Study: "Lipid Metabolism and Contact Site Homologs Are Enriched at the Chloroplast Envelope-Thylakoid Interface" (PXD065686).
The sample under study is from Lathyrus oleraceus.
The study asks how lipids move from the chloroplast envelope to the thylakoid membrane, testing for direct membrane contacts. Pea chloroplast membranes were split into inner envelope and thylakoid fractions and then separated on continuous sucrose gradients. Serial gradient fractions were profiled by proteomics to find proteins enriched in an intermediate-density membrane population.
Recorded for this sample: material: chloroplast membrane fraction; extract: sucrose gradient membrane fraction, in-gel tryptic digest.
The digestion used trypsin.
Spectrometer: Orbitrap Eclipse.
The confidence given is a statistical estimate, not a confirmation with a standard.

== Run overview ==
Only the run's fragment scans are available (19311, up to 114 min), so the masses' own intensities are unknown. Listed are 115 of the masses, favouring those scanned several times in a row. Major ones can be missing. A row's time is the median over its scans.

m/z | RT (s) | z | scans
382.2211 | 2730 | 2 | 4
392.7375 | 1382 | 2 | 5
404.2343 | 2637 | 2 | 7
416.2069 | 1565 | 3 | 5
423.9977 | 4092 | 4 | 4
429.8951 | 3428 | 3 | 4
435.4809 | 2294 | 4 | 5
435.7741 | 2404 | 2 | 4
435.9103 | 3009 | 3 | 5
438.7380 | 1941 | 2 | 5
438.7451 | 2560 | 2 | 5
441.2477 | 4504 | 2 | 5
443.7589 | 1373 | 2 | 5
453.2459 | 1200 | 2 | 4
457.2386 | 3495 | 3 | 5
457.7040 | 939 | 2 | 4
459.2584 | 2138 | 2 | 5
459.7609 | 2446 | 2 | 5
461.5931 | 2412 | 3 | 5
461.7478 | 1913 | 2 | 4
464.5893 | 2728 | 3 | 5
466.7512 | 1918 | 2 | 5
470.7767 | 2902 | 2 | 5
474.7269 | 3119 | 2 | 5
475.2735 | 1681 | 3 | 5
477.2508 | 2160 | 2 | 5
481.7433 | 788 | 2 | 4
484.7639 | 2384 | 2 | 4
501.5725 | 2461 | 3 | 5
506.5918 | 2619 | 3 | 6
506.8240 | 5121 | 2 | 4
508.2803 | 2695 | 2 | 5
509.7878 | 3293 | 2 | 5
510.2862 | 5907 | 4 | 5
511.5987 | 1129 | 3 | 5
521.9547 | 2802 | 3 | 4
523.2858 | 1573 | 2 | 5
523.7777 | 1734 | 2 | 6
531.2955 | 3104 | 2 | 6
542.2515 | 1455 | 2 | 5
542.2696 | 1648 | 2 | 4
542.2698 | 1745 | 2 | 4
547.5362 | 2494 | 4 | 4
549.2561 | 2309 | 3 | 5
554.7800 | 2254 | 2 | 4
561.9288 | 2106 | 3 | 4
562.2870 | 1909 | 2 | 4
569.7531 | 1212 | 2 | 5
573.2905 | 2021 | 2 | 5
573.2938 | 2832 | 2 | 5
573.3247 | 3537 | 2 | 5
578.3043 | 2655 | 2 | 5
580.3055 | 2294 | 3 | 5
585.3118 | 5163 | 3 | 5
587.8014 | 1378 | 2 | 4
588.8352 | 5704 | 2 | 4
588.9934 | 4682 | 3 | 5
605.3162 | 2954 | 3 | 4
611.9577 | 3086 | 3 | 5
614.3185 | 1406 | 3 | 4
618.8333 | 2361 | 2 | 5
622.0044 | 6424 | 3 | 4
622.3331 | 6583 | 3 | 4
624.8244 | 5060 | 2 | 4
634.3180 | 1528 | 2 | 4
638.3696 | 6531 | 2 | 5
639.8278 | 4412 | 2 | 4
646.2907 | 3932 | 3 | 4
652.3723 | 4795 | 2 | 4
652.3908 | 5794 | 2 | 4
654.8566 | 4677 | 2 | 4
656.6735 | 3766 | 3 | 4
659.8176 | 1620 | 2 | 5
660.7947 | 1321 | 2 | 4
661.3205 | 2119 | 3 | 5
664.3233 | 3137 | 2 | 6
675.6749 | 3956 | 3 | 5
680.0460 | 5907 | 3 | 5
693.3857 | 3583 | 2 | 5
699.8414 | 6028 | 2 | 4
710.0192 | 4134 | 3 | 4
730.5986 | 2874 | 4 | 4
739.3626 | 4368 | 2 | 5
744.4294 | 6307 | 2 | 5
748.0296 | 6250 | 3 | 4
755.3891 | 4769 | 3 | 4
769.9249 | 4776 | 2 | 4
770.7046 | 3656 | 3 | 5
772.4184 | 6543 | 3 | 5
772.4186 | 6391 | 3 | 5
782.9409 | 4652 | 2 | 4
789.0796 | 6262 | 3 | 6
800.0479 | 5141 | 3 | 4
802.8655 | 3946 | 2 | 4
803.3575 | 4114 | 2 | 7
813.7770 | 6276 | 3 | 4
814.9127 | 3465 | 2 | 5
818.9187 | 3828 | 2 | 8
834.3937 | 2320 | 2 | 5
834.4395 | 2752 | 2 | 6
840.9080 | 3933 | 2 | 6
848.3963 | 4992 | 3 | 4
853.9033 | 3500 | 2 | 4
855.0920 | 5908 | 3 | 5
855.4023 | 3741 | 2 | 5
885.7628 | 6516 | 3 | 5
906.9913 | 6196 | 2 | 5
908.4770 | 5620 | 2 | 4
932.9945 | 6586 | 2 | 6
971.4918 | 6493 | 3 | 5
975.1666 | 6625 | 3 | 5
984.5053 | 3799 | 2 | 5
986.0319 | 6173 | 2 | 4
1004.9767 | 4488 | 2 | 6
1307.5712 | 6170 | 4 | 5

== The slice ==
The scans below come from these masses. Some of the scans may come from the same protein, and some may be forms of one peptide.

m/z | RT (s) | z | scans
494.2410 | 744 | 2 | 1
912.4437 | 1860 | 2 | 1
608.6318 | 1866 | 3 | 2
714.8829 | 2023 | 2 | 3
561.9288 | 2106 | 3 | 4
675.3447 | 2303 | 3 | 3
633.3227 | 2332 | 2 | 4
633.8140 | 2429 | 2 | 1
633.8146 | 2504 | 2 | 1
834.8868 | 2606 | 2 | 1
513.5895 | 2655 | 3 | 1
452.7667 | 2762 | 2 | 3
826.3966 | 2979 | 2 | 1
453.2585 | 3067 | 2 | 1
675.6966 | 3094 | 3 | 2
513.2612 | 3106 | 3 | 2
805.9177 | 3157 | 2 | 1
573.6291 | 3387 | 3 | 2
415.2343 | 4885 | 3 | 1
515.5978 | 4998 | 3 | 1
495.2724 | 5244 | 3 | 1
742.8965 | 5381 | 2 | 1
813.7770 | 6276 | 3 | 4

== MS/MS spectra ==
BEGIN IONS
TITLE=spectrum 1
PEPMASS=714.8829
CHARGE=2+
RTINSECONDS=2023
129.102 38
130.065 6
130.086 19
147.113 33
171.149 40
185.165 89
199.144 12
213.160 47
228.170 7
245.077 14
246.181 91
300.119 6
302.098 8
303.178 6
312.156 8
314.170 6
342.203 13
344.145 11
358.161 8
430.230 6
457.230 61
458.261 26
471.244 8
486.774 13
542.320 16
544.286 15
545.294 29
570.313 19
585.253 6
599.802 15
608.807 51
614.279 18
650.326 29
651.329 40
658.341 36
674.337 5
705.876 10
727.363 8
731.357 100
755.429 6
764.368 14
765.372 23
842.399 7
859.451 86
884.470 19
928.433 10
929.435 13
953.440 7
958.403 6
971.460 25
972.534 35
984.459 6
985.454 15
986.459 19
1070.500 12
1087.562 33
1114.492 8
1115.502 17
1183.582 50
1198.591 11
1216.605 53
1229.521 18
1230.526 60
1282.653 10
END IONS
Best hit: LVEDIKGESPDVK [almost certain, 99%]
Protein: Protein TIC110, chloroplastic (TIC110, O24303)
Peak labels: {"y1": 147.113, "y2": 246.181, "y4": 458.261, "y5": 545.294, "y6": 674.337, "y7": 731.357, "y8": 859.451, "y8(2+)": 430.230, "y9": 972.534, "y9(2+)": 486.774, "y10": 1087.562, "y10(2+)": 544.286, "y11": 1216.605, "y11(2+)": 608.807, "y12(2+)": 658.341, "b2": 213.160, "b3": 342.203, "b4": 457.230, "b5": 570.313, "b7": 755.429, "b8": 884.470, "b11": 1183.582, "b12": 1282.653, "y1-18": 129.102, "y1-17": 130.086, "y2-18": 228.170, "y11-18": 1198.591, "y11-18(2+)": 599.802, "a2": 185.165, "a5": 542.320, "prec-18(2+)": 705.876, "ED internal": 245.077, "SPD internal": 300.119, "PDV internal": 312.156, "VED internal": 344.145, "EDI internal": 358.161}

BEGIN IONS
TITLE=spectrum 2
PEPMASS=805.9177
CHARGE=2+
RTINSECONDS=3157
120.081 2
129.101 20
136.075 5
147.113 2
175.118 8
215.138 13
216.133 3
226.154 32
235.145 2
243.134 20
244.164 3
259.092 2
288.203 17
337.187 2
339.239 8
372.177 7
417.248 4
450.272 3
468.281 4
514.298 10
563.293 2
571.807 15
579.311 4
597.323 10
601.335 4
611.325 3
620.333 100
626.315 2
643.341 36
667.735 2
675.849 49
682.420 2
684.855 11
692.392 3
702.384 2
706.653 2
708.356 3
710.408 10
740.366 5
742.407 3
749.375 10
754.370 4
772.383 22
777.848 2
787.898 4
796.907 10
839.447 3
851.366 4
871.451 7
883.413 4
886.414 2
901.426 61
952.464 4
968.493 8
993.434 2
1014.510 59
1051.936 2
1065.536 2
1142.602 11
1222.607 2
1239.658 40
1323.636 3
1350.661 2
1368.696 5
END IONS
Best hit: IEEPKIEEPEEIR [almost certain, 99%]
Protein: Protein TIC110, chloroplastic (TIC110, O24303)
Peak labels: {"y1": 175.118, "y2": 288.203, "y3": 417.248, "y5": 643.341, "y6": 772.383, "y7": 901.426, "y8": 1014.510, "y9": 1142.602, "y9(2+)": 571.807, "y10": 1239.658, "y10(2+)": 620.333, "y11": 1368.696, "y11(2+)": 684.855, "y12(2+)": 749.375, "b2": 243.134, "b3": 372.177, "b5": 597.323, "b6": 710.408, "b7": 839.447, "b8": 968.493, "b9": 1065.536, "b11": 1323.636, "y5-17": 626.315, "y6-18": 754.370, "y7-18": 883.413, "y9-17(2+)": 563.293, "y10-18(2+)": 611.325, "y11-18(2+)": 675.849, "y12-18(2+)": 740.366, "b5-18": 579.311, "b6-18": 692.392, "a2": 215.138, "prec-18(2+)": 796.907, "PK internal": 226.154, "EE internal": 259.092, "PKI internal": 339.239, "EPKI internal": 468.281}

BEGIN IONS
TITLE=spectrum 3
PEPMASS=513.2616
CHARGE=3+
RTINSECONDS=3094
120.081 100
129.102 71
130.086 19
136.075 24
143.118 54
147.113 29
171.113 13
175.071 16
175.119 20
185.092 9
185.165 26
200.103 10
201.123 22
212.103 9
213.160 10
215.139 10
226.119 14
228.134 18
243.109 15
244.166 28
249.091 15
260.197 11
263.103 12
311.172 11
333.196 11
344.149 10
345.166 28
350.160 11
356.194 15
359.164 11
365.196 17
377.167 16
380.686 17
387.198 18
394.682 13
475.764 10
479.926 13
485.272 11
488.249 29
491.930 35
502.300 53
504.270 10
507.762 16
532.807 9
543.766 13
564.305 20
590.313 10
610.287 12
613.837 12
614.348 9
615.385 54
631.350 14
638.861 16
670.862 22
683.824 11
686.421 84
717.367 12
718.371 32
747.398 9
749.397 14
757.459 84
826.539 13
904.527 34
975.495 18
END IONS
Best hit: M[+15.9949]EDNKFAALNQLK [almost certain, 99%]
Protein: Protein TIC110, chloroplastic (TIC110, O24303)
Peak labels: {"y1": 147.113, "y2": 260.197, "y4": 502.300, "y5": 615.385, "y6": 686.421, "y7": 757.459, "y8": 904.527, "y11(2+)": 631.350, "y1-18": 129.102, "y1-17": 130.086, "y4-17": 485.272, "a2": 249.091, "prec-64(3+)": 491.930, "LNQ internal": 356.194, "immonium F": 120.081}

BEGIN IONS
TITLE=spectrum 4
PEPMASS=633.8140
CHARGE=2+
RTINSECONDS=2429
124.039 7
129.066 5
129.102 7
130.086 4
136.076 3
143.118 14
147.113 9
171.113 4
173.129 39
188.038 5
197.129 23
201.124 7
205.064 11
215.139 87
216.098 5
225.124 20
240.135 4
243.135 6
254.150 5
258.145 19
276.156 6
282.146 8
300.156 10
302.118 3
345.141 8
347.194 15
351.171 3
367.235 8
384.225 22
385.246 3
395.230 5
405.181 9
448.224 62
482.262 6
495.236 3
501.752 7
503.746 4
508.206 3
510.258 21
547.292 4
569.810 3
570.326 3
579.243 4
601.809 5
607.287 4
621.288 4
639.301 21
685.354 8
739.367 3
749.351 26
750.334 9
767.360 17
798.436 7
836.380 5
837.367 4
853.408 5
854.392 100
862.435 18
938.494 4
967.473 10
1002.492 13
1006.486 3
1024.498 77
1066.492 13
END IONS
Best hit: EIGLSQEYAQ[+0.9840]K [almost certain, 99%]
Protein: Protein TIC110, chloroplastic (TIC110, O24303)
Peak labels: {"y1": 147.113, "y2": 276.156, "y3": 347.194, "y4": 510.258, "y5": 639.301, "y6": 767.360, "y7": 854.392, "y8": 967.473, "y9": 1024.498, "b2": 243.135, "b3": 300.156, "y1-18": 129.102, "y1-17": 130.086, "y2-18": 258.145, "y5-18": 621.288, "y6-18": 749.351, "y6-17": 750.334, "y7-18": 836.380, "y7-17": 837.367, "y9-18": 1006.486, "y9-18(2+)": 503.746, "b2-18": 225.124, "b3-18": 282.146, "b4-18": 395.230, "b5-18": 482.262, "b7-18": 739.367, "a2": 215.139, "IG-28 internal": 143.118, "IG internal": 171.113, "LS-28 internal": 173.129, "LS internal": 201.124, "SQ internal": 216.098, "SQE internal": 345.141, "SQEY internal": 508.206, "immonium Y": 136.076}

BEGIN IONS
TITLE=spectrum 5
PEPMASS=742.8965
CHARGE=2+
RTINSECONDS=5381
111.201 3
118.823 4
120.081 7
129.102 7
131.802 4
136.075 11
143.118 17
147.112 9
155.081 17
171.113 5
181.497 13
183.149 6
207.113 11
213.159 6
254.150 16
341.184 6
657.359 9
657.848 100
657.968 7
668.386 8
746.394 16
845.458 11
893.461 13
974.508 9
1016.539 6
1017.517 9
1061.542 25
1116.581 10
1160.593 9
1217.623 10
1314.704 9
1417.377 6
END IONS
Best hit: AVPGVSQ[+0.9840]VVEEIEK [almost certain, 99%]
Protein: Protein TIC110, chloroplastic (TIC110, O24303)
Peak labels: {"y1": 147.112, "y6": 746.394, "y7": 845.458, "y8": 974.508, "y9": 1061.542, "y10": 1160.593, "y11": 1217.623, "y12": 1314.704, "y12(2+)": 657.848, "b2": 171.113, "y1-18": 129.102, "a2": 143.118, "PG internal": 155.081, "VPG internal": 254.150, "PGVS internal": 341.184}

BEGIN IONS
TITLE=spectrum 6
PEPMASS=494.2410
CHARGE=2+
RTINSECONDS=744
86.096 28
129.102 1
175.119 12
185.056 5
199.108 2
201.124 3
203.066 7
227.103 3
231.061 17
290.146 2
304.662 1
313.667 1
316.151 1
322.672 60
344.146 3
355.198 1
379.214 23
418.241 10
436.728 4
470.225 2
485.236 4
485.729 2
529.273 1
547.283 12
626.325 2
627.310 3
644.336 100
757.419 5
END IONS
Best hit: DDLPEKDR [almost certain, 99%]
Protein: Protein TIC110, chloroplastic (TIC110, O24303)
Peak labels: {"y1": 175.119, "y2": 290.146, "y3": 418.241, "y4": 547.283, "y5": 644.336, "y5(2+)": 322.672, "y6": 757.419, "y6(2+)": 379.214, "y7(2+)": 436.728, "b2": 231.061, "b3": 344.146, "y4-18": 529.273, "y5-18": 626.325, "y5-17": 627.310, "y5-18(2+)": 313.667, "a2": 203.066, "a3": 316.151, "prec-18(2+)": 485.236, "prec-17(2+)": 485.729, "PE-28 internal": 199.108, "PE internal": 227.103, "PEK internal": 355.198, "PEKD internal": 470.225, "immonium L/I": 86.096}

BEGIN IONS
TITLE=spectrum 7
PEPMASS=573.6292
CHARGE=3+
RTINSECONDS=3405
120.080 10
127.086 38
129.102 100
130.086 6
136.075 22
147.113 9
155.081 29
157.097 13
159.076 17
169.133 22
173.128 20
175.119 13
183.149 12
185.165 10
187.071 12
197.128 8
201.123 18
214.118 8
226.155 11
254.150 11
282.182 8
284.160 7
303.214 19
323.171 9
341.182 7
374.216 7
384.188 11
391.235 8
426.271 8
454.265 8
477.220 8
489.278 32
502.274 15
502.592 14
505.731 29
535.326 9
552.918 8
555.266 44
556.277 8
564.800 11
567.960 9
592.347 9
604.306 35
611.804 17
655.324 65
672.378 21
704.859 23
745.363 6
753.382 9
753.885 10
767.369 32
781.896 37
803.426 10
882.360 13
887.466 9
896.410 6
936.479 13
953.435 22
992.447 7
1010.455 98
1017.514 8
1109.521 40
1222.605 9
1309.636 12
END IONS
Best hit: GVGPVSLVGGEYDADRK [almost certain, 99%]
Protein: Protein TIC110, chloroplastic (TIC110, O24303)
Peak labels: {"y1": 147.113, "y2": 303.214, "y4": 489.278, "y5": 604.306, "y6": 767.369, "y6(2+)": 384.188, "y7": 896.410, "y8": 953.435, "y8(2+)": 477.220, "y9": 1010.455, "y9(2+)": 505.731, "y10": 1109.521, "y10(2+)": 555.266, "y11": 1222.605, "y11(2+)": 611.804, "y12": 1309.636, "y12(2+)": 655.324, "y13(2+)": 704.859, "y14(2+)": 753.382, "y14(3+)": 502.592, "y15(2+)": 781.896, "b2": 157.097, "b3": 214.118, "y1-17": 130.086, "y9-18": 992.447, "b7-18": 592.347, "a2": 129.102, "prec-17(3+)": 567.960, "GP-28 internal": 127.086, "GP internal": 155.081, "GE-28 internal": 159.076, "PV-28 internal": 169.133, "SL-28 internal": 173.128, "GE internal": 187.071, "PV internal": 197.128, "SL internal": 201.123, "VGP internal": 254.150, "PVS internal": 284.160, "GPVS internal": 341.182, "immonium Y": 136.075, "y14(2+)+i": 753.885}

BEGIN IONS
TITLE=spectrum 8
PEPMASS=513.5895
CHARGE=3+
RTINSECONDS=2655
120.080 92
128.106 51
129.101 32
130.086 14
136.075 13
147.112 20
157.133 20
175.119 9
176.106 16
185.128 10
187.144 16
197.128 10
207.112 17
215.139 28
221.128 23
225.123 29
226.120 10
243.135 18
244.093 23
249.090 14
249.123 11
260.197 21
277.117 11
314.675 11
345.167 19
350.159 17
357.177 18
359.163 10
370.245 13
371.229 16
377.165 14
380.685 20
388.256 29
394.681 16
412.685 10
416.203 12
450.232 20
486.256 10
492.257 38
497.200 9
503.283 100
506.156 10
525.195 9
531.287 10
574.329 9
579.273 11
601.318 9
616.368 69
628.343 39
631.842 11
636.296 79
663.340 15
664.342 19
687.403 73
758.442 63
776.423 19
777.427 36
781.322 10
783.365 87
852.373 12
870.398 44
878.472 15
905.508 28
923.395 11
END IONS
Compared with scan 3, this peptide measures about 0.98 Da heavier. Recurring here: scan 3's y1 and y2. Shifted by that mass: scan 3's y4 to 503.283, y5 to 616.368, y6 to 687.403, y7 to 758.442, y8 to 905.508.
Best hit: M[+15.9949]EDNKFAALN[+0.9840]QLK [almost certain, 98%]
Protein: Protein TIC110, chloroplastic (TIC110, O24303)
Peak labels: {"y1": 147.112, "y2": 260.197, "y3": 388.256, "y4": 503.283, "y5": 616.368, "y6": 687.403, "y7": 758.442, "y8": 905.508, "y10(2+)": 574.329, "y11(2+)": 631.842, "b4": 506.156, "b6": 781.322, "b8": 923.395, "y1-18": 129.101, "y1-17": 130.086, "y3-18": 370.245, "y3-17": 371.229, "y4-17": 486.256, "a2": 249.090, "prec-64(3+)": 492.257, "LN[+0.9840]Q internal": 357.177, "immonium F": 120.080}

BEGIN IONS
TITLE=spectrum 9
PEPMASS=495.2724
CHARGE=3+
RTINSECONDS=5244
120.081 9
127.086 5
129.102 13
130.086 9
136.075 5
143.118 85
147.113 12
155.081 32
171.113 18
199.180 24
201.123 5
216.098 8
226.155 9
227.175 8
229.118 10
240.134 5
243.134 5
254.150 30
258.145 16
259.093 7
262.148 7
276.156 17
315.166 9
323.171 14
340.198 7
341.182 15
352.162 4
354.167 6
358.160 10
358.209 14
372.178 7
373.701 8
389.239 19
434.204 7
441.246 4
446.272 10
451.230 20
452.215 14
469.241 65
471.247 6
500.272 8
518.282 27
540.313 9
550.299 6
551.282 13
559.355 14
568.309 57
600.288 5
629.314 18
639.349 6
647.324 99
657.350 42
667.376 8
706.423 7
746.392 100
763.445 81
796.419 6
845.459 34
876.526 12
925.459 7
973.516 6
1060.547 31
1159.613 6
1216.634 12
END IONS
Against scan 5, this peptide measures about 0.98 Da lighter. Recurring here: that scan's b2, y1, y6 and y7. Moved by the same mass, divided by the ion's charge: that scan's y8 to 973.516, y9 to 1060.547, y10 to 1159.613, y11 to 1216.634, y12(2+) to 657.350.
Best hit: AVPGVSQVVEEIEK [almost certain, 99%]
Protein: Protein TIC110, chloroplastic (TIC110, O24303)
Peak labels: {"y1": 147.113, "y2": 276.156, "y3": 389.239, "y4": 518.282, "y5": 647.324, "y6": 746.392, "y6(2+)": 373.701, "y7": 845.459, "y8": 973.516, "y9": 1060.547, "y10": 1159.613, "y11": 1216.634, "y12(2+)": 657.350, "b2": 171.113, "b7": 639.349, "y1-18": 129.102, "y1-17": 130.086, "y2-18": 258.145, "y4-18": 500.272, "y5-18": 629.314, "a2": 143.118, "PG-28 internal": 127.086, "PG internal": 155.081, "VE-28 internal": 201.123, "SQ internal": 216.098, "VE internal": 229.118, "EI internal": 243.134, "VPG internal": 254.150, "EE internal": 259.093, "VSQ internal": 315.166, "PGVS internal": 341.182, "EEI-18 internal": 354.167, "VEE internal": 358.160, "EEI internal": 372.178, "PGVSQ internal": 469.241, "VEEI internal": 471.247, "PGVSQV internal": 568.309}
Probable second peptide in the scan: LLGFLALSR (2+), giving b2 227.175, y2 262.148, y4 446.272, y5 559.355, y6 706.423, y7 763.445, y8 876.526

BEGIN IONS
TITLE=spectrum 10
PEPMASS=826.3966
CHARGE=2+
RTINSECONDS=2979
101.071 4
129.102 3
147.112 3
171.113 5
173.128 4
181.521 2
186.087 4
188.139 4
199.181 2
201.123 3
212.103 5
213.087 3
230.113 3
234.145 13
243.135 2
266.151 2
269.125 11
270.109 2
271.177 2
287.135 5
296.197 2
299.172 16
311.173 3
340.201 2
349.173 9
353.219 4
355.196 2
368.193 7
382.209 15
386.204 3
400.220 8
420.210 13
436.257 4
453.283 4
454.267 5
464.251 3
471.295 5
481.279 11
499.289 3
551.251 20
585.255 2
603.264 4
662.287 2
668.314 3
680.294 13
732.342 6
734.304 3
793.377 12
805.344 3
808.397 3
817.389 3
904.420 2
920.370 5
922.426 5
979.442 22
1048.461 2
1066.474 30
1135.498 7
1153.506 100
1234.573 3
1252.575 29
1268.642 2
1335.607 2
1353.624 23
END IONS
Best hit: LGQTVSSGELEMADSK [almost certain, 99%]
Protein: Protein TIC110, chloroplastic (TIC110, O24303)
Peak labels: {"y1": 147.112, "y2": 234.145, "y3": 349.173, "y4": 420.210, "y5": 551.251, "y6": 680.294, "y7": 793.377, "y8": 922.426, "y9": 979.442, "y10": 1066.474, "y11": 1153.506, "y12": 1252.575, "y13": 1353.624, "b2": 171.113, "b3": 299.172, "b4": 400.220, "b5": 499.289, "y1-18": 129.102, "y6-18": 662.287, "y10-18": 1048.461, "y11-18": 1135.498, "y12-18": 1234.573, "y13-18": 1335.607, "y13-18(2+)": 668.314, "y14-18(2+)": 732.342, "b4-18": 382.209, "b5-18": 481.279, "a3": 271.177, "a5": 471.295, "prec-18(2+)": 817.389, "TV-28 internal": 173.128, "GQ internal": 186.087, "TV internal": 201.123, "QT-18 internal": 212.103, "QT internal": 230.113, "EL internal": 243.135, "GQT-18 internal": 269.125, "GQT internal": 287.135, "GQTV internal": 386.204, "immonium Q": 101.071}

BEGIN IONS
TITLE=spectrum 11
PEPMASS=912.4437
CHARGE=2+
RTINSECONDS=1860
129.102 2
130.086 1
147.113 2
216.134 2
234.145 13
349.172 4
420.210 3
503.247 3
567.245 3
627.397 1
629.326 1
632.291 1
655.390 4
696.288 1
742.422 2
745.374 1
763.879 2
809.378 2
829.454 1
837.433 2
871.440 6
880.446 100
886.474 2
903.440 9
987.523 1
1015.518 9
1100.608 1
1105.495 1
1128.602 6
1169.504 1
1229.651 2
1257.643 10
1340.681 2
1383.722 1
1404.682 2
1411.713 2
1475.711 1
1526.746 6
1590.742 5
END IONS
Compared with scan 10, the neutral mass is about 172.09 Da heavier. The peaks in common include scan 10's y1, y2, y3 and y4.
Best hit: RLGQTVSSGELEM[+15.9949]ADSK [almost certain, 99%]
Protein: Protein TIC110, chloroplastic (TIC110, O24303)
Peak labels: {"y1": 147.113, "y2": 234.145, "y3": 349.172, "y4": 420.210, "y5": 567.245, "y6": 696.288, "y7": 809.378, "y11": 1169.504, "b6": 655.390, "b7": 742.422, "b8": 829.454, "b9": 886.474, "b10": 1015.518, "b11": 1128.602, "b12": 1257.643, "b12(2+)": 629.326, "b13": 1404.682, "b14": 1475.711, "b15": 1590.742, "y1-18": 129.102, "y1-17": 130.086, "y2-18": 216.134, "y5-64": 503.247, "y6-64": 632.291, "y7-64": 745.374, "y11-64": 1105.495, "b13-64": 1340.681, "b14-64": 1411.713, "b15-64": 1526.746, "a6": 627.397, "a10": 987.523, "a11": 1100.608, "a12": 1229.651, "prec-64(2+)": 880.446, "prec-18(2+)": 903.440}

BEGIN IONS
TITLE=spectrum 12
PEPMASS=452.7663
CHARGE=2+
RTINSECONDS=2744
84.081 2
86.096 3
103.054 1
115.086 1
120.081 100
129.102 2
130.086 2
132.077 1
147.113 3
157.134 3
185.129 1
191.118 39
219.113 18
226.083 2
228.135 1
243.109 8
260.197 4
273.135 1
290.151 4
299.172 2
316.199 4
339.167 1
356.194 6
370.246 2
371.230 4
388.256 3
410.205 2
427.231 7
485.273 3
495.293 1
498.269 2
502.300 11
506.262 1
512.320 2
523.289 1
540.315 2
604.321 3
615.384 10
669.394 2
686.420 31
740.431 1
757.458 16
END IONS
Against scan 3, the neutral mass is about 633.24 Da lighter. Shared peaks include scan 3's y1, y2, y4, y5, y6 and y7.
Best hit: FAALNQLK [almost certain, 99%]
Protein: Protein TIC110, chloroplastic (TIC110, O24303)
Peak labels: {"y1": 147.113, "y2": 260.197, "y3": 388.256, "y4": 502.300, "y5": 615.384, "y6": 686.420, "y7": 757.458, "b2": 219.113, "b3": 290.151, "y1-18": 129.102, "y1-17": 130.086, "y3-18": 370.246, "y3-17": 371.230, "y4-17": 485.273, "y6-17": 669.394, "y7-17": 740.431, "a2": 191.118, "AL-28 internal": 157.134, "AL internal": 185.129, "LN internal": 228.135, "NQ internal": 243.109, "ALN internal": 299.172, "LNQ internal": 356.194, "ALNQ internal": 427.231, "immonium K-17": 84.081, "immonium L/I": 86.096, "immonium F": 120.081}

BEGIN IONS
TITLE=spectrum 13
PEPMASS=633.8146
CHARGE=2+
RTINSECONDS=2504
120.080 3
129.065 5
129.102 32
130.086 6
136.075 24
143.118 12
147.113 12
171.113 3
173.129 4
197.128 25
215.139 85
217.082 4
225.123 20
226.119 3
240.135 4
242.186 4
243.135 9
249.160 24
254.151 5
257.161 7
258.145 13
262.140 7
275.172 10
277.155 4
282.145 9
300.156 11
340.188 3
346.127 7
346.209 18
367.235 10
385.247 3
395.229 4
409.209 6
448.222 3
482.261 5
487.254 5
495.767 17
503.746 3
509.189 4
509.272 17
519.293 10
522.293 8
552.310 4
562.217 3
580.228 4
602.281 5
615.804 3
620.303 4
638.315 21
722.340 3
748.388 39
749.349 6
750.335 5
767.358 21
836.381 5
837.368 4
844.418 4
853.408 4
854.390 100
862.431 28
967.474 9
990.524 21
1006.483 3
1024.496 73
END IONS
Same precursor as scan 4. A modification may sit on another residue here, which would move the fragments between the two sites. The peaks in common include that scan's b2, b3, y1, y6, y7, y8 and y9.
Best hit: EIGLSQ[+0.9840]EYAQK [almost certain, 99%]
Protein: Protein TIC110, chloroplastic (TIC110, O24303)
Peak labels: {"y1": 147.113, "y2": 275.172, "y3": 346.209, "y4": 509.272, "y5": 638.315, "y6": 767.358, "y7": 854.390, "y8": 967.474, "y9": 1024.496, "b2": 243.135, "b3": 300.156, "y1-18": 129.102, "y1-17": 130.086, "y2-18": 257.161, "y2-17": 258.145, "y5-18": 620.303, "y6-18": 749.349, "y6-17": 750.335, "y7-18": 836.381, "y7-17": 837.368, "y9-18": 1006.483, "y9-18(2+)": 503.746, "b2-18": 225.123, "b3-18": 282.145, "b4-18": 395.229, "b5-18": 482.261, "a2": 215.139, "IG-28 internal": 143.118, "IG internal": 171.113, "SQ[+0.9840] internal": 217.082, "SQ[+0.9840]E internal": 346.127, "SQ[+0.9840]EY internal": 509.189, "immonium Y": 136.075}

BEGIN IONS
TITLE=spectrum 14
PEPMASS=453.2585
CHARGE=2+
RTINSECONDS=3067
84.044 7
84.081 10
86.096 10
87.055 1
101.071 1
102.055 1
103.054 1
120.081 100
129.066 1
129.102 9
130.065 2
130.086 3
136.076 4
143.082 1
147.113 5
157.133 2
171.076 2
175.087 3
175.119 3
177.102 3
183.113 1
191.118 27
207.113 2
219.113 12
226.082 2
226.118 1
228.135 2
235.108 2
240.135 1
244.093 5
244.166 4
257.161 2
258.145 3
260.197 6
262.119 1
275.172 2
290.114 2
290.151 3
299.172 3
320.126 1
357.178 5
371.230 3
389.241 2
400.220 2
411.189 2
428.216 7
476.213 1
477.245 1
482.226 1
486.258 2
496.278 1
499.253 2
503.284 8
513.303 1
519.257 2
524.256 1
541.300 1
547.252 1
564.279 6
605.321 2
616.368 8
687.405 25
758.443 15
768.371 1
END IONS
Compared with scan 12, this peptide measures about 0.98 Da heavier. Shared peaks include scan 12's b2, b3, y1 and y2. Shifted by that mass: scan 12's y3 to 389.241, y4 to 503.284, y5 to 616.368, y6 to 687.405, y7 to 758.443.
Best hit: FAALNQ[+0.9840]LK [highly likely, 90%] or FAALN[+0.9840]QLK [less likely, 10%]
The site of the modification is ambiguous.
Protein: Protein TIC110, chloroplastic (TIC110, O24303)
Peak labels, taking the likeliest candidate: {"y1": 147.113, "y2": 260.197, "y3": 389.241, "y4": 503.284, "y5": 616.368, "y6": 687.405, "y7": 758.443, "b2": 219.113, "b3": 290.151, "y1-18": 129.102, "y1-17": 130.086, "y3-18": 371.230, "y4-17": 486.258, "a2": 191.118, "AA internal": 143.082, "LN internal": 228.135, "NQ[+0.9840] internal": 244.093, "ALN internal": 299.172, "LNQ[+0.9840] internal": 357.178, "ALNQ[+0.9840] internal": 428.216, "immonium K-17": 84.081, "immonium L/I": 86.096, "immonium N": 87.055, "immonium F": 120.081}

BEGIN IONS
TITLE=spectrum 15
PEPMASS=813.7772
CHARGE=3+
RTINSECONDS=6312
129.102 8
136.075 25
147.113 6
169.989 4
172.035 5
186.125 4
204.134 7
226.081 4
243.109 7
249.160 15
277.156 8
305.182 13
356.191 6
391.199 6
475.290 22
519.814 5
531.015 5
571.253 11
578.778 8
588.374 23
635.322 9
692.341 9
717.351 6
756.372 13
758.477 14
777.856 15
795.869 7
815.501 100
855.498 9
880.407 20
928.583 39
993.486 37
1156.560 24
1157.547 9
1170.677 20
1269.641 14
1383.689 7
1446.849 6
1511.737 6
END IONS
Best hit: KKDDTEYIYLNQLGGILGLTGK [almost certain, 99%]
Protein: Protein TIC110, chloroplastic (TIC110, O24303)
Peak labels: {"y1": 147.113, "y2": 204.134, "y3": 305.182, "y5": 475.290, "y6": 588.374, "y8": 758.477, "y9": 815.501, "y10": 928.583, "y12": 1170.677, "y14": 1446.849, "b2(2+)": 129.102, "b6": 717.351, "b7": 880.407, "b8": 993.486, "b9": 1156.560, "b9(2+)": 578.778, "b10": 1269.641, "b10(2+)": 635.322, "b11": 1383.689, "b11(2+)": 692.341, "b12": 1511.737, "b12(2+)": 756.372, "y2-18": 186.125, "y11-18(2+)": 519.814, "NQ internal": 243.109, "YI-28 internal": 249.160, "YI internal": 277.156, "LNQ internal": 356.191, "YLN internal": 391.199, "immonium Y": 136.075}

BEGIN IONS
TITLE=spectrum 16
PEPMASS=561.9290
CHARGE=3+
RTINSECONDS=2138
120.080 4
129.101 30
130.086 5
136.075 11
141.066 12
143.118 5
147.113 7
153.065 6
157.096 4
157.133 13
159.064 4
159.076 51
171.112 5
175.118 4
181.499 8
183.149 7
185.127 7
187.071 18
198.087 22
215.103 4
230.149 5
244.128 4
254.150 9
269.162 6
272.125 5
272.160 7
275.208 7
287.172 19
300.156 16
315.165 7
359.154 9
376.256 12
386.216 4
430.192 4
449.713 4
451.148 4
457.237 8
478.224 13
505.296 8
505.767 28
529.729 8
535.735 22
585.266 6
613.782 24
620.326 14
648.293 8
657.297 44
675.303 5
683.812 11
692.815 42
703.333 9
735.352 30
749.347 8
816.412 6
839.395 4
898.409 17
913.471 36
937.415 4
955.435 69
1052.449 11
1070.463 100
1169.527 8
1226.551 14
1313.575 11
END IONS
Best hit: DAIASGVDGYDDETKK [almost certain, 99%]
Protein: Protein TIC110, chloroplastic (TIC110, O24303)
Peak labels: {"y1": 147.113, "y2": 275.208, "y3": 376.256, "y4": 505.296, "y5": 620.326, "y6": 735.352, "y7": 898.409, "y7(2+)": 449.713, "y8": 955.435, "y8(2+)": 478.224, "y9": 1070.463, "y9(2+)": 535.735, "y10": 1169.527, "y10(2+)": 585.266, "y11": 1226.551, "y11(2+)": 613.782, "y12": 1313.575, "y12(2+)": 657.297, "y13(2+)": 692.815, "y14(2+)": 749.347, "b2": 187.071, "b3": 300.156, "y1-18": 129.101, "y1-17": 130.086, "y8-18": 937.415, "y9-18": 1052.449, "y12-18(2+)": 648.293, "y13-18(2+)": 683.812, "a2": 159.076, "a3": 272.160, "GV internal": 157.096, "AI-28 internal": 157.133, "AI internal": 185.127, "VD internal": 215.103, "TK internal": 230.149, "SGV internal": 244.128, "GVD internal": 272.125, "ASGV internal": 315.165, "SGVD internal": 359.154, "DGYD internal": 451.148, "immonium Y": 136.075}

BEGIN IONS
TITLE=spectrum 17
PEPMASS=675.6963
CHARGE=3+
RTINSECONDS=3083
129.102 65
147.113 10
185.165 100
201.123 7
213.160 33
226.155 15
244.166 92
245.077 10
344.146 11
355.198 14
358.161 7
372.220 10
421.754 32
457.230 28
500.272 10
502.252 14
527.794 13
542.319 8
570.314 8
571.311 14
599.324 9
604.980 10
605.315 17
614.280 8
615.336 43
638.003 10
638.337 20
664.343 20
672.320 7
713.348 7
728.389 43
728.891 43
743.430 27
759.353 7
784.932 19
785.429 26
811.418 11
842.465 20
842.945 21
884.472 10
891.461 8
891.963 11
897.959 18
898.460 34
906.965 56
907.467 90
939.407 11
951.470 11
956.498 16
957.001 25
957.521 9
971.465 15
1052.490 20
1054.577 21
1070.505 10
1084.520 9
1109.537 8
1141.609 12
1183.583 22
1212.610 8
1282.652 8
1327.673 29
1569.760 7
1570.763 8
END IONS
Relative to scan 1, this peptide measures about 596.32 Da heavier. Shared peaks include scan 1's b2, b4, b5, b8, b11, b12 and y1. Moved by the same mass, divided by the ion's charge: that scan's y4 to 1054.577 (y9 here), y5 to 1141.609 (y10 here), y7 to 1327.673 (y12 here), y8(2+) to 728.389 (y13(2+) here), y9(2+) to 784.932 (y14(2+) here).
Best hit: LVEDIKGESPDVKIEEPK [almost certain, 99%]
Protein: Protein TIC110, chloroplastic (TIC110, O24303)
Peak labels: {"y1": 147.113, "y2": 244.166, "y4": 502.252, "y5": 615.336, "y6": 743.430, "y6(2+)": 372.220, "y7(2+)": 421.754, "y8": 957.521, "y9": 1054.577, "y9(2+)": 527.794, "y10": 1141.609, "y10(2+)": 571.311, "y12": 1327.673, "y12(2+)": 664.343, "y13(2+)": 728.389, "y14(2+)": 784.932, "y16(2+)": 906.965, "y16(3+)": 604.980, "y17(2+)": 956.498, "y17(3+)": 638.003, "b2": 213.160, "b4": 457.230, "b5": 570.314, "b8": 884.472, "b11": 1183.583, "b12": 1282.652, "b16(2+)": 891.461, "y1-18": 129.102, "y2-18": 226.155, "y3-18": 355.198, "y16-18(2+)": 897.959, "y16-17(2+)": 898.460, "a2": 185.165, "a5": 542.319, "ED internal": 245.077, "VED internal": 344.146, "EDI internal": 358.161, "KIEE internal": 500.272, "y16(3+)+i": 605.315, "y17(3+)+i": 638.337, "y13(2+)+i": 728.891, "y14(2+)+i": 785.429, "b16(2+)+i": 891.963, "y16(2+)+i": 907.467, "y17(2+)+i": 957.001}

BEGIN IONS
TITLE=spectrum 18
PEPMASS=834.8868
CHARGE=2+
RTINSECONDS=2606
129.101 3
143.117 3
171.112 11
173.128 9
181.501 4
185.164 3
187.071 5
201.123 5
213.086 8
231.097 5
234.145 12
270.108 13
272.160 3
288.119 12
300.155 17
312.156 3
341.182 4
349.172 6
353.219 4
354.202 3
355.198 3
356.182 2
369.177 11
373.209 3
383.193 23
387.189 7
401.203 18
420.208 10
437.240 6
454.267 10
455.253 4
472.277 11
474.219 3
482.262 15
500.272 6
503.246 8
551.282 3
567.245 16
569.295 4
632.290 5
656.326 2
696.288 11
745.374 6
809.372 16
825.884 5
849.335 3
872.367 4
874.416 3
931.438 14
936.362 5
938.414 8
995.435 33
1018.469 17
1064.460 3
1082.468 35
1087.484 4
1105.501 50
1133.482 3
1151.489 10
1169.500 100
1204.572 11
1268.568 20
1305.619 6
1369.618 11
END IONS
Relative to scan 10, this peptide measures about 16.98 Da heavier. Shared peaks include that scan's b2, y2, y3 and y4.
Best hit: LGQ[+0.9840]TVSSGELEM[+15.9949]ADSK [almost certain, 99%]
Protein: Protein TIC110, chloroplastic (TIC110, O24303)
Peak labels: {"y2": 234.145, "y3": 349.172, "y4": 420.208, "y5": 567.245, "y6": 696.288, "y7": 809.372, "y8": 938.414, "y9": 995.435, "y10": 1082.468, "y11": 1169.500, "y12": 1268.568, "y13": 1369.618, "b2": 171.112, "b3": 300.155, "b4": 401.203, "b5": 500.272, "y1-18": 129.101, "y5-64": 503.246, "y6-64": 632.290, "y7-64": 745.374, "y8-64": 874.416, "y9-64": 931.438, "y10-64": 1018.469, "y10-18": 1064.460, "y11-64": 1105.501, "y11-18": 1151.489, "y12-64": 1204.572, "y13-64": 1305.619, "b4-18": 383.193, "b5-18": 482.262, "b6-18": 569.295, "b7-18": 656.326, "a2": 143.117, "a3": 272.160, "a4": 373.209, "a5": 472.277, "prec-18(2+)": 825.884, "TV-28 internal": 173.128, "GQ[+0.9840] internal": 187.071, "TV internal": 201.123, "Q[+0.9840]T-18 internal": 213.086, "Q[+0.9840]T internal": 231.097, "GQ[+0.9840]T-18 internal": 270.108, "GQ[+0.9840]T internal": 288.119, "GQ[+0.9840]TV internal": 387.189}

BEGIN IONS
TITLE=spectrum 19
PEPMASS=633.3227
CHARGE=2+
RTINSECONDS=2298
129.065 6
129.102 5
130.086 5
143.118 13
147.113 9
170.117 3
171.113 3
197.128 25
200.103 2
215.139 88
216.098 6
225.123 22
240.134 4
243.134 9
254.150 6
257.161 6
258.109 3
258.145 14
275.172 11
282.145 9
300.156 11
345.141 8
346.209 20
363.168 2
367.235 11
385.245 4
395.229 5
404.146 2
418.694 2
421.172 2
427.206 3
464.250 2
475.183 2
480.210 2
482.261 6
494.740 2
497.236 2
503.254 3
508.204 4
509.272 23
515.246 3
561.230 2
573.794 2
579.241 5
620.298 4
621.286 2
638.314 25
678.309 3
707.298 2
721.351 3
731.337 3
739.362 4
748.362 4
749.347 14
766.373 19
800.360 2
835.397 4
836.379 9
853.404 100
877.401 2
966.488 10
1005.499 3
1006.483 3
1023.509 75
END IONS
Compared with scan 4, the neutral mass is about 0.98 Da lighter. Recurring here: that scan's b2, b3 and y1. Shifted by that mass: scan 4's y2 to 275.172, y3 to 346.209, y4 to 509.272, y5 to 638.314, y6 to 766.373.
Best hit: EIGLSQEYAQK [almost certain, 99%]
Protein: Protein TIC110, chloroplastic (TIC110, O24303)
Peak labels: {"y1": 147.113, "y2": 275.172, "y3": 346.209, "y4": 509.272, "y5": 638.314, "y6": 766.373, "y7": 853.404, "y7(2+)": 427.206, "y8": 966.488, "y9": 1023.509, "b2": 243.134, "b3": 300.156, "y1-18": 129.102, "y1-17": 130.086, "y2-18": 257.161, "y2-17": 258.145, "y5-18": 620.298, "y5-17": 621.286, "y6-18": 748.362, "y6-17": 749.347, "y7-18": 835.397, "y7-17": 836.379, "y7-17(2+)": 418.694, "y9-18": 1005.499, "y9-17": 1006.483, "y9-18(2+)": 503.254, "b2-18": 225.123, "b3-18": 282.145, "b4-18": 395.229, "b5-18": 482.261, "b7-18": 739.362, "a2": 215.139, "IG-28 internal": 143.118, "IG internal": 171.113, "AQ internal": 200.103, "SQ internal": 216.098, "QE internal": 258.109, "SQE internal": 345.141, "YAQ internal": 363.168, "QEY internal": 421.172, "SQEY internal": 508.204}

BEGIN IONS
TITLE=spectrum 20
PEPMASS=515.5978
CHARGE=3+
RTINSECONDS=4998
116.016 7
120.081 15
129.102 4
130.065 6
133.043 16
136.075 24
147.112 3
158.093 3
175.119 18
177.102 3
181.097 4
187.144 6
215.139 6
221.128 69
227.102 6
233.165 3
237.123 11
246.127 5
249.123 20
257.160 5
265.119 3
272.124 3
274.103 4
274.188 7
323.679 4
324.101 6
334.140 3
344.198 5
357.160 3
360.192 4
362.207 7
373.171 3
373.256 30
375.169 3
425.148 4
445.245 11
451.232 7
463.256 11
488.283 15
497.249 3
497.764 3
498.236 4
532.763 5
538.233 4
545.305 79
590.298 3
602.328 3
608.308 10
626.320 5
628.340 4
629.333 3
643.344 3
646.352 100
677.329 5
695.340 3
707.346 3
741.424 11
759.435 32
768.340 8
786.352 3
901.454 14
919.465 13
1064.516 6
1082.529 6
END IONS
Best hit: TFLTYC[+57.0215]LTGDVVR [almost certain, 99%]
Protein: Protein TIC110, chloroplastic (TIC110, O24303)
Peak labels: {"y1": 175.119, "y2": 274.188, "y3": 373.256, "y4": 488.283, "y5": 545.305, "y6": 646.352, "y6(2+)": 323.679, "y7": 759.435, "y8": 919.465, "y9": 1082.529, "b2": 249.123, "b3": 362.207, "b4": 463.256, "b5": 626.320, "b6": 786.352, "y1-17": 158.093, "y2-17": 257.160, "y6-18": 628.340, "y7-18": 741.424, "y8-18": 901.454, "y8-18(2+)": 451.232, "y9-18": 1064.516, "y9-18(2+)": 532.763, "b3-18": 344.198, "b4-18": 445.245, "b5-18": 608.308, "b6-18": 768.340, "a2": 221.128, "LT-28 internal": 187.144, "LT internal": 215.139, "TY-28 internal": 237.123, "TY internal": 265.119, "GDV internal": 272.124, "TGD internal": 274.103, "YC[+57.0215] internal": 324.101, "C[+57.0215]LT-18 internal": 357.160, "TGDV internal": 373.171, "C[+57.0215]LT internal": 375.169, "TYC[+57.0215] internal": 425.148, "LTYC[+57.0215] internal": 538.233, "immonium F": 120.081, "immonium C(cam)": 133.043, "immonium Y": 136.075}

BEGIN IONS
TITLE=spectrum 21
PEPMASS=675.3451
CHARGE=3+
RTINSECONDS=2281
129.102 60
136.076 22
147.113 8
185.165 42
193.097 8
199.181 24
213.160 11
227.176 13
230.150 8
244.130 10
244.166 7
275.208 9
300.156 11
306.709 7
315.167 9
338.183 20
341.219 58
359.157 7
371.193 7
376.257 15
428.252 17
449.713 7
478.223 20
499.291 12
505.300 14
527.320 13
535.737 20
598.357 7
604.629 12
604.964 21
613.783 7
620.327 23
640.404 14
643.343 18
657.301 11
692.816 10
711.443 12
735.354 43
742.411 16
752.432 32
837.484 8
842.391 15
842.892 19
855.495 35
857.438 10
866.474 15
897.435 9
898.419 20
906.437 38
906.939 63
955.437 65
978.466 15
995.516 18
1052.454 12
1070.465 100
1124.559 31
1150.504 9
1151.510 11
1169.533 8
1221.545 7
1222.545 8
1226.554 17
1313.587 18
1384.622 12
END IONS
Against scan 16, the neutral mass is about 340.25 Da heavier. Shared peaks include that scan's y9, y9(2+), y10, y11, y11(2+), y12, y12(2+) and y13(2+). Shifted by that mass: scan 16's b2 to 527.320 (b5 here), b3 to 640.404 (b6 here).
Best hit: IVKDAIASGVDGYDDETKK [almost certain, 99%]
Protein: Protein TIC110, chloroplastic (TIC110, O24303)
Peak labels: {"y1": 147.113, "y2": 275.208, "y3": 376.257, "y4": 505.300, "y5": 620.327, "y6": 735.354, "y7": 898.419, "y7(2+)": 449.713, "y8": 955.437, "y8(2+)": 478.223, "y9": 1070.465, "y9(2+)": 535.737, "y10": 1169.533, "y11": 1226.554, "y11(2+)": 613.783, "y12": 1313.587, "y12(2+)": 657.301, "y13": 1384.622, "y13(2+)": 692.816, "y16(2+)": 842.391, "y17(2+)": 906.437, "y17(3+)": 604.629, "b2": 213.160, "b5": 527.320, "b6": 640.404, "b7": 711.443, "b9": 855.495, "b9(2+)": 428.252, "y1-18": 129.102, "y9-18": 1052.454, "y17-18(2+)": 897.435, "b9-18": 837.484, "a2": 185.165, "TK internal": 230.150, "KD internal": 244.130, "DAI internal": 300.156, "KDA internal": 315.167, "SGVD internal": 359.157, "DAIA internal": 371.193, "immonium Y": 136.076, "y17(3+)+i": 604.964, "y16(2+)+i": 842.892, "y17(2+)+i": 906.939}

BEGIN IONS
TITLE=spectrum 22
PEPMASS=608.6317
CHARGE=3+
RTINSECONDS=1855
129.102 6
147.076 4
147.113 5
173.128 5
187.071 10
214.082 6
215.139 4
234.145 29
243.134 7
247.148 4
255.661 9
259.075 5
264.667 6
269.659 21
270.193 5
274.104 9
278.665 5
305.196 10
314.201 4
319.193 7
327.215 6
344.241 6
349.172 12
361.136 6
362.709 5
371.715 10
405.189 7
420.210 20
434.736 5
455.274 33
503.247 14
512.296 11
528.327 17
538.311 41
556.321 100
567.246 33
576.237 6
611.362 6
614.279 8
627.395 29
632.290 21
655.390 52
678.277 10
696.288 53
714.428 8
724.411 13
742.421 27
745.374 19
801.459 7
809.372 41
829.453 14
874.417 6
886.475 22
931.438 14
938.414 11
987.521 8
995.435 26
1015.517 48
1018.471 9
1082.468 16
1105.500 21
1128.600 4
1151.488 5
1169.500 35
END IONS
The same neutral mass as scan 11, at another charge and at about the same time. Shared peaks include that scan's y1, y2, y3, y4, y5, y6, y7 and y11.
Best hit: RLGQTVSSGELEM[+15.9949]ADSK [almost certain, 99%]
Protein: Protein TIC110, chloroplastic (TIC110, O24303)
Peak labels: {"y1": 147.113, "y2": 234.145, "y3": 349.172, "y4": 420.210, "y5": 567.246, "y6": 696.288, "y7": 809.372, "y7(2+)": 405.189, "y8": 938.414, "y9": 995.435, "y10": 1082.468, "y11": 1169.500, "b2": 270.193, "b3": 327.215, "b4": 455.274, "b5": 556.321, "b5(2+)": 278.665, "b6": 655.390, "b7": 742.421, "b7(2+)": 371.715, "b8": 829.453, "b9": 886.475, "b10": 1015.517, "b11": 1128.600, "y1-18": 129.102, "y5-64": 503.247, "y6-64": 632.290, "y6-18": 678.277, "y7-64": 745.374, "y8-64": 874.417, "y9-64": 931.438, "y10-64": 1018.471, "y11-64": 1105.500, "y11-18": 1151.488, "b5-18": 538.311, "b5-18(2+)": 269.659, "b6-18(2+)": 319.193, "b7-18": 724.411, "b7-18(2+)": 362.709, "b9-18(2+)": 434.736, "a5": 528.327, "a6": 627.395, "a7": 714.428, "a8": 801.459, "a10": 987.521, "GE internal": 187.071, "EL-28 internal": 215.139, "EL internal": 243.134, "SGE internal": 274.104, "SSGE internal": 361.136}

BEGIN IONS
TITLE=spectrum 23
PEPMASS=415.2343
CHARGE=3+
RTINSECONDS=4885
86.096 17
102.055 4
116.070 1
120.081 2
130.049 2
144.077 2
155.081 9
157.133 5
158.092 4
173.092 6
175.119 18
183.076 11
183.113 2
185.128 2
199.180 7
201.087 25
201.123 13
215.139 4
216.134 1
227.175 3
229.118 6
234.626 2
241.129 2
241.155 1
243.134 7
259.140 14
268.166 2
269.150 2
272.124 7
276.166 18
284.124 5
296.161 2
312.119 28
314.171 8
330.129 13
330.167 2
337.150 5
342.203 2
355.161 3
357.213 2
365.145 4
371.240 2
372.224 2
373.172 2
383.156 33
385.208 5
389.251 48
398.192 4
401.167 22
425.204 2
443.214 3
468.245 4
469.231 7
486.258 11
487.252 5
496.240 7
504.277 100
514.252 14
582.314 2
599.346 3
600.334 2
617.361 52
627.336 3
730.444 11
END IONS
Best hit: EAEAILLDITR [almost certain, 99%]
Protein: Protein TIC110, chloroplastic (TIC110, O24303)
Peak labels: {"y1": 175.119, "y2": 276.166, "y3": 389.251, "y4": 504.277, "y5": 617.361, "y6": 730.444, "b2": 201.087, "b3": 330.129, "b4": 401.167, "b5": 514.252, "b6": 627.336, "y1-17": 158.092, "y2-17": 259.140, "y3-18": 371.240, "y3-17": 372.224, "y4-17": 487.252, "y5-18": 599.346, "y5-17": 600.334, "y6-17(2+)": 357.213, "b2-18": 183.076, "b3-18": 312.119, "b4-18": 383.156, "b5-18": 496.240, "a1": 102.055, "a2": 173.092, "a4": 373.172, "a5": 486.258, "AI-28 internal": 157.133, "AI internal": 185.128, "IL-28 internal": 199.180, "LD-28 internal": 201.123, "IT internal": 215.139, "IL internal": 227.175, "LD internal": 229.118, "AEA internal": 272.124, "EAI-18 internal": 296.161, "EAI internal": 314.171, "DIT internal": 330.167, "LLD internal": 342.203, "AEAI internal": 385.208, "immonium L/I": 86.096}

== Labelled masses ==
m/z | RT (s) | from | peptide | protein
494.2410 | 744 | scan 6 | DDLPEKDR | TIC110
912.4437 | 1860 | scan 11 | RLGQTVSSGELEM[+15.9949]ADSK | TIC110
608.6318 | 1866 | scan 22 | RLGQTVSSGELEM[+15.9949]ADSK | TIC110
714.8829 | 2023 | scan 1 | LVEDIKGESPDVK | TIC110
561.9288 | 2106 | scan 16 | DAIASGVDGYDDETKK | TIC110
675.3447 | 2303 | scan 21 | IVKDAIASGVDGYDDETKK | TIC110
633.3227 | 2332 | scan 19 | EIGLSQEYAQK | TIC110
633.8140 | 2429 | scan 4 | EIGLSQEYAQ[+0.9840]K | TIC110
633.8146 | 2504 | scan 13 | EIGLSQ[+0.9840]EYAQK | TIC110
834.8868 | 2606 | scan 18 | LGQ[+0.9840]TVSSGELEM[+15.9949]ADSK | TIC110
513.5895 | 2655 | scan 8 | M[+15.9949]EDNKFAALN[+0.9840]QLK | TIC110
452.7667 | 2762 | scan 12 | FAALNQLK | TIC110
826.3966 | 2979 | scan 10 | LGQTVSSGELEMADSK | TIC110
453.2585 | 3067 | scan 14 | FAALNQ[+0.9840]LK (site uncertain) | TIC110
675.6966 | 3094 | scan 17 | LVEDIKGESPDVKIEEPK | TIC110
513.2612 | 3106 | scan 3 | M[+15.9949]EDNKFAALNQLK | TIC110
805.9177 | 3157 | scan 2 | IEEPKIEEPEEIR | TIC110
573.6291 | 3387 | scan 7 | GVGPVSLVGGEYDADRK | TIC110
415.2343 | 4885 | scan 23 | EAEAILLDITR | TIC110
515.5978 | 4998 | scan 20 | TFLTYC[+57.0215]LTGDVVR | TIC110
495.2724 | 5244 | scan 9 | AVPGVSQVVEEIEK | TIC110
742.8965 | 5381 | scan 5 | AVPGVSQ[+0.9840]VVEEIEK | TIC110
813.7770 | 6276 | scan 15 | KKDDTEYIYLNQLGGILGLTGK | TIC110

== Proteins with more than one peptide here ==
- Scans 1, 2, 3, 4, 5, 6, 7, 8, 9, 10, 11, 12, 13, 14, 15, 16, 17, 18, 19, 20, 21, 22 and 23: 16 peptides of Protein TIC110, chloroplastic (TIC110, O24303). These scans cover residues 348-361, 384-400, 421-433, 442-452, 458-474, 550-568, 630-655, 693-700, 706-718, 728-749 and 790-800 of its 996 residues.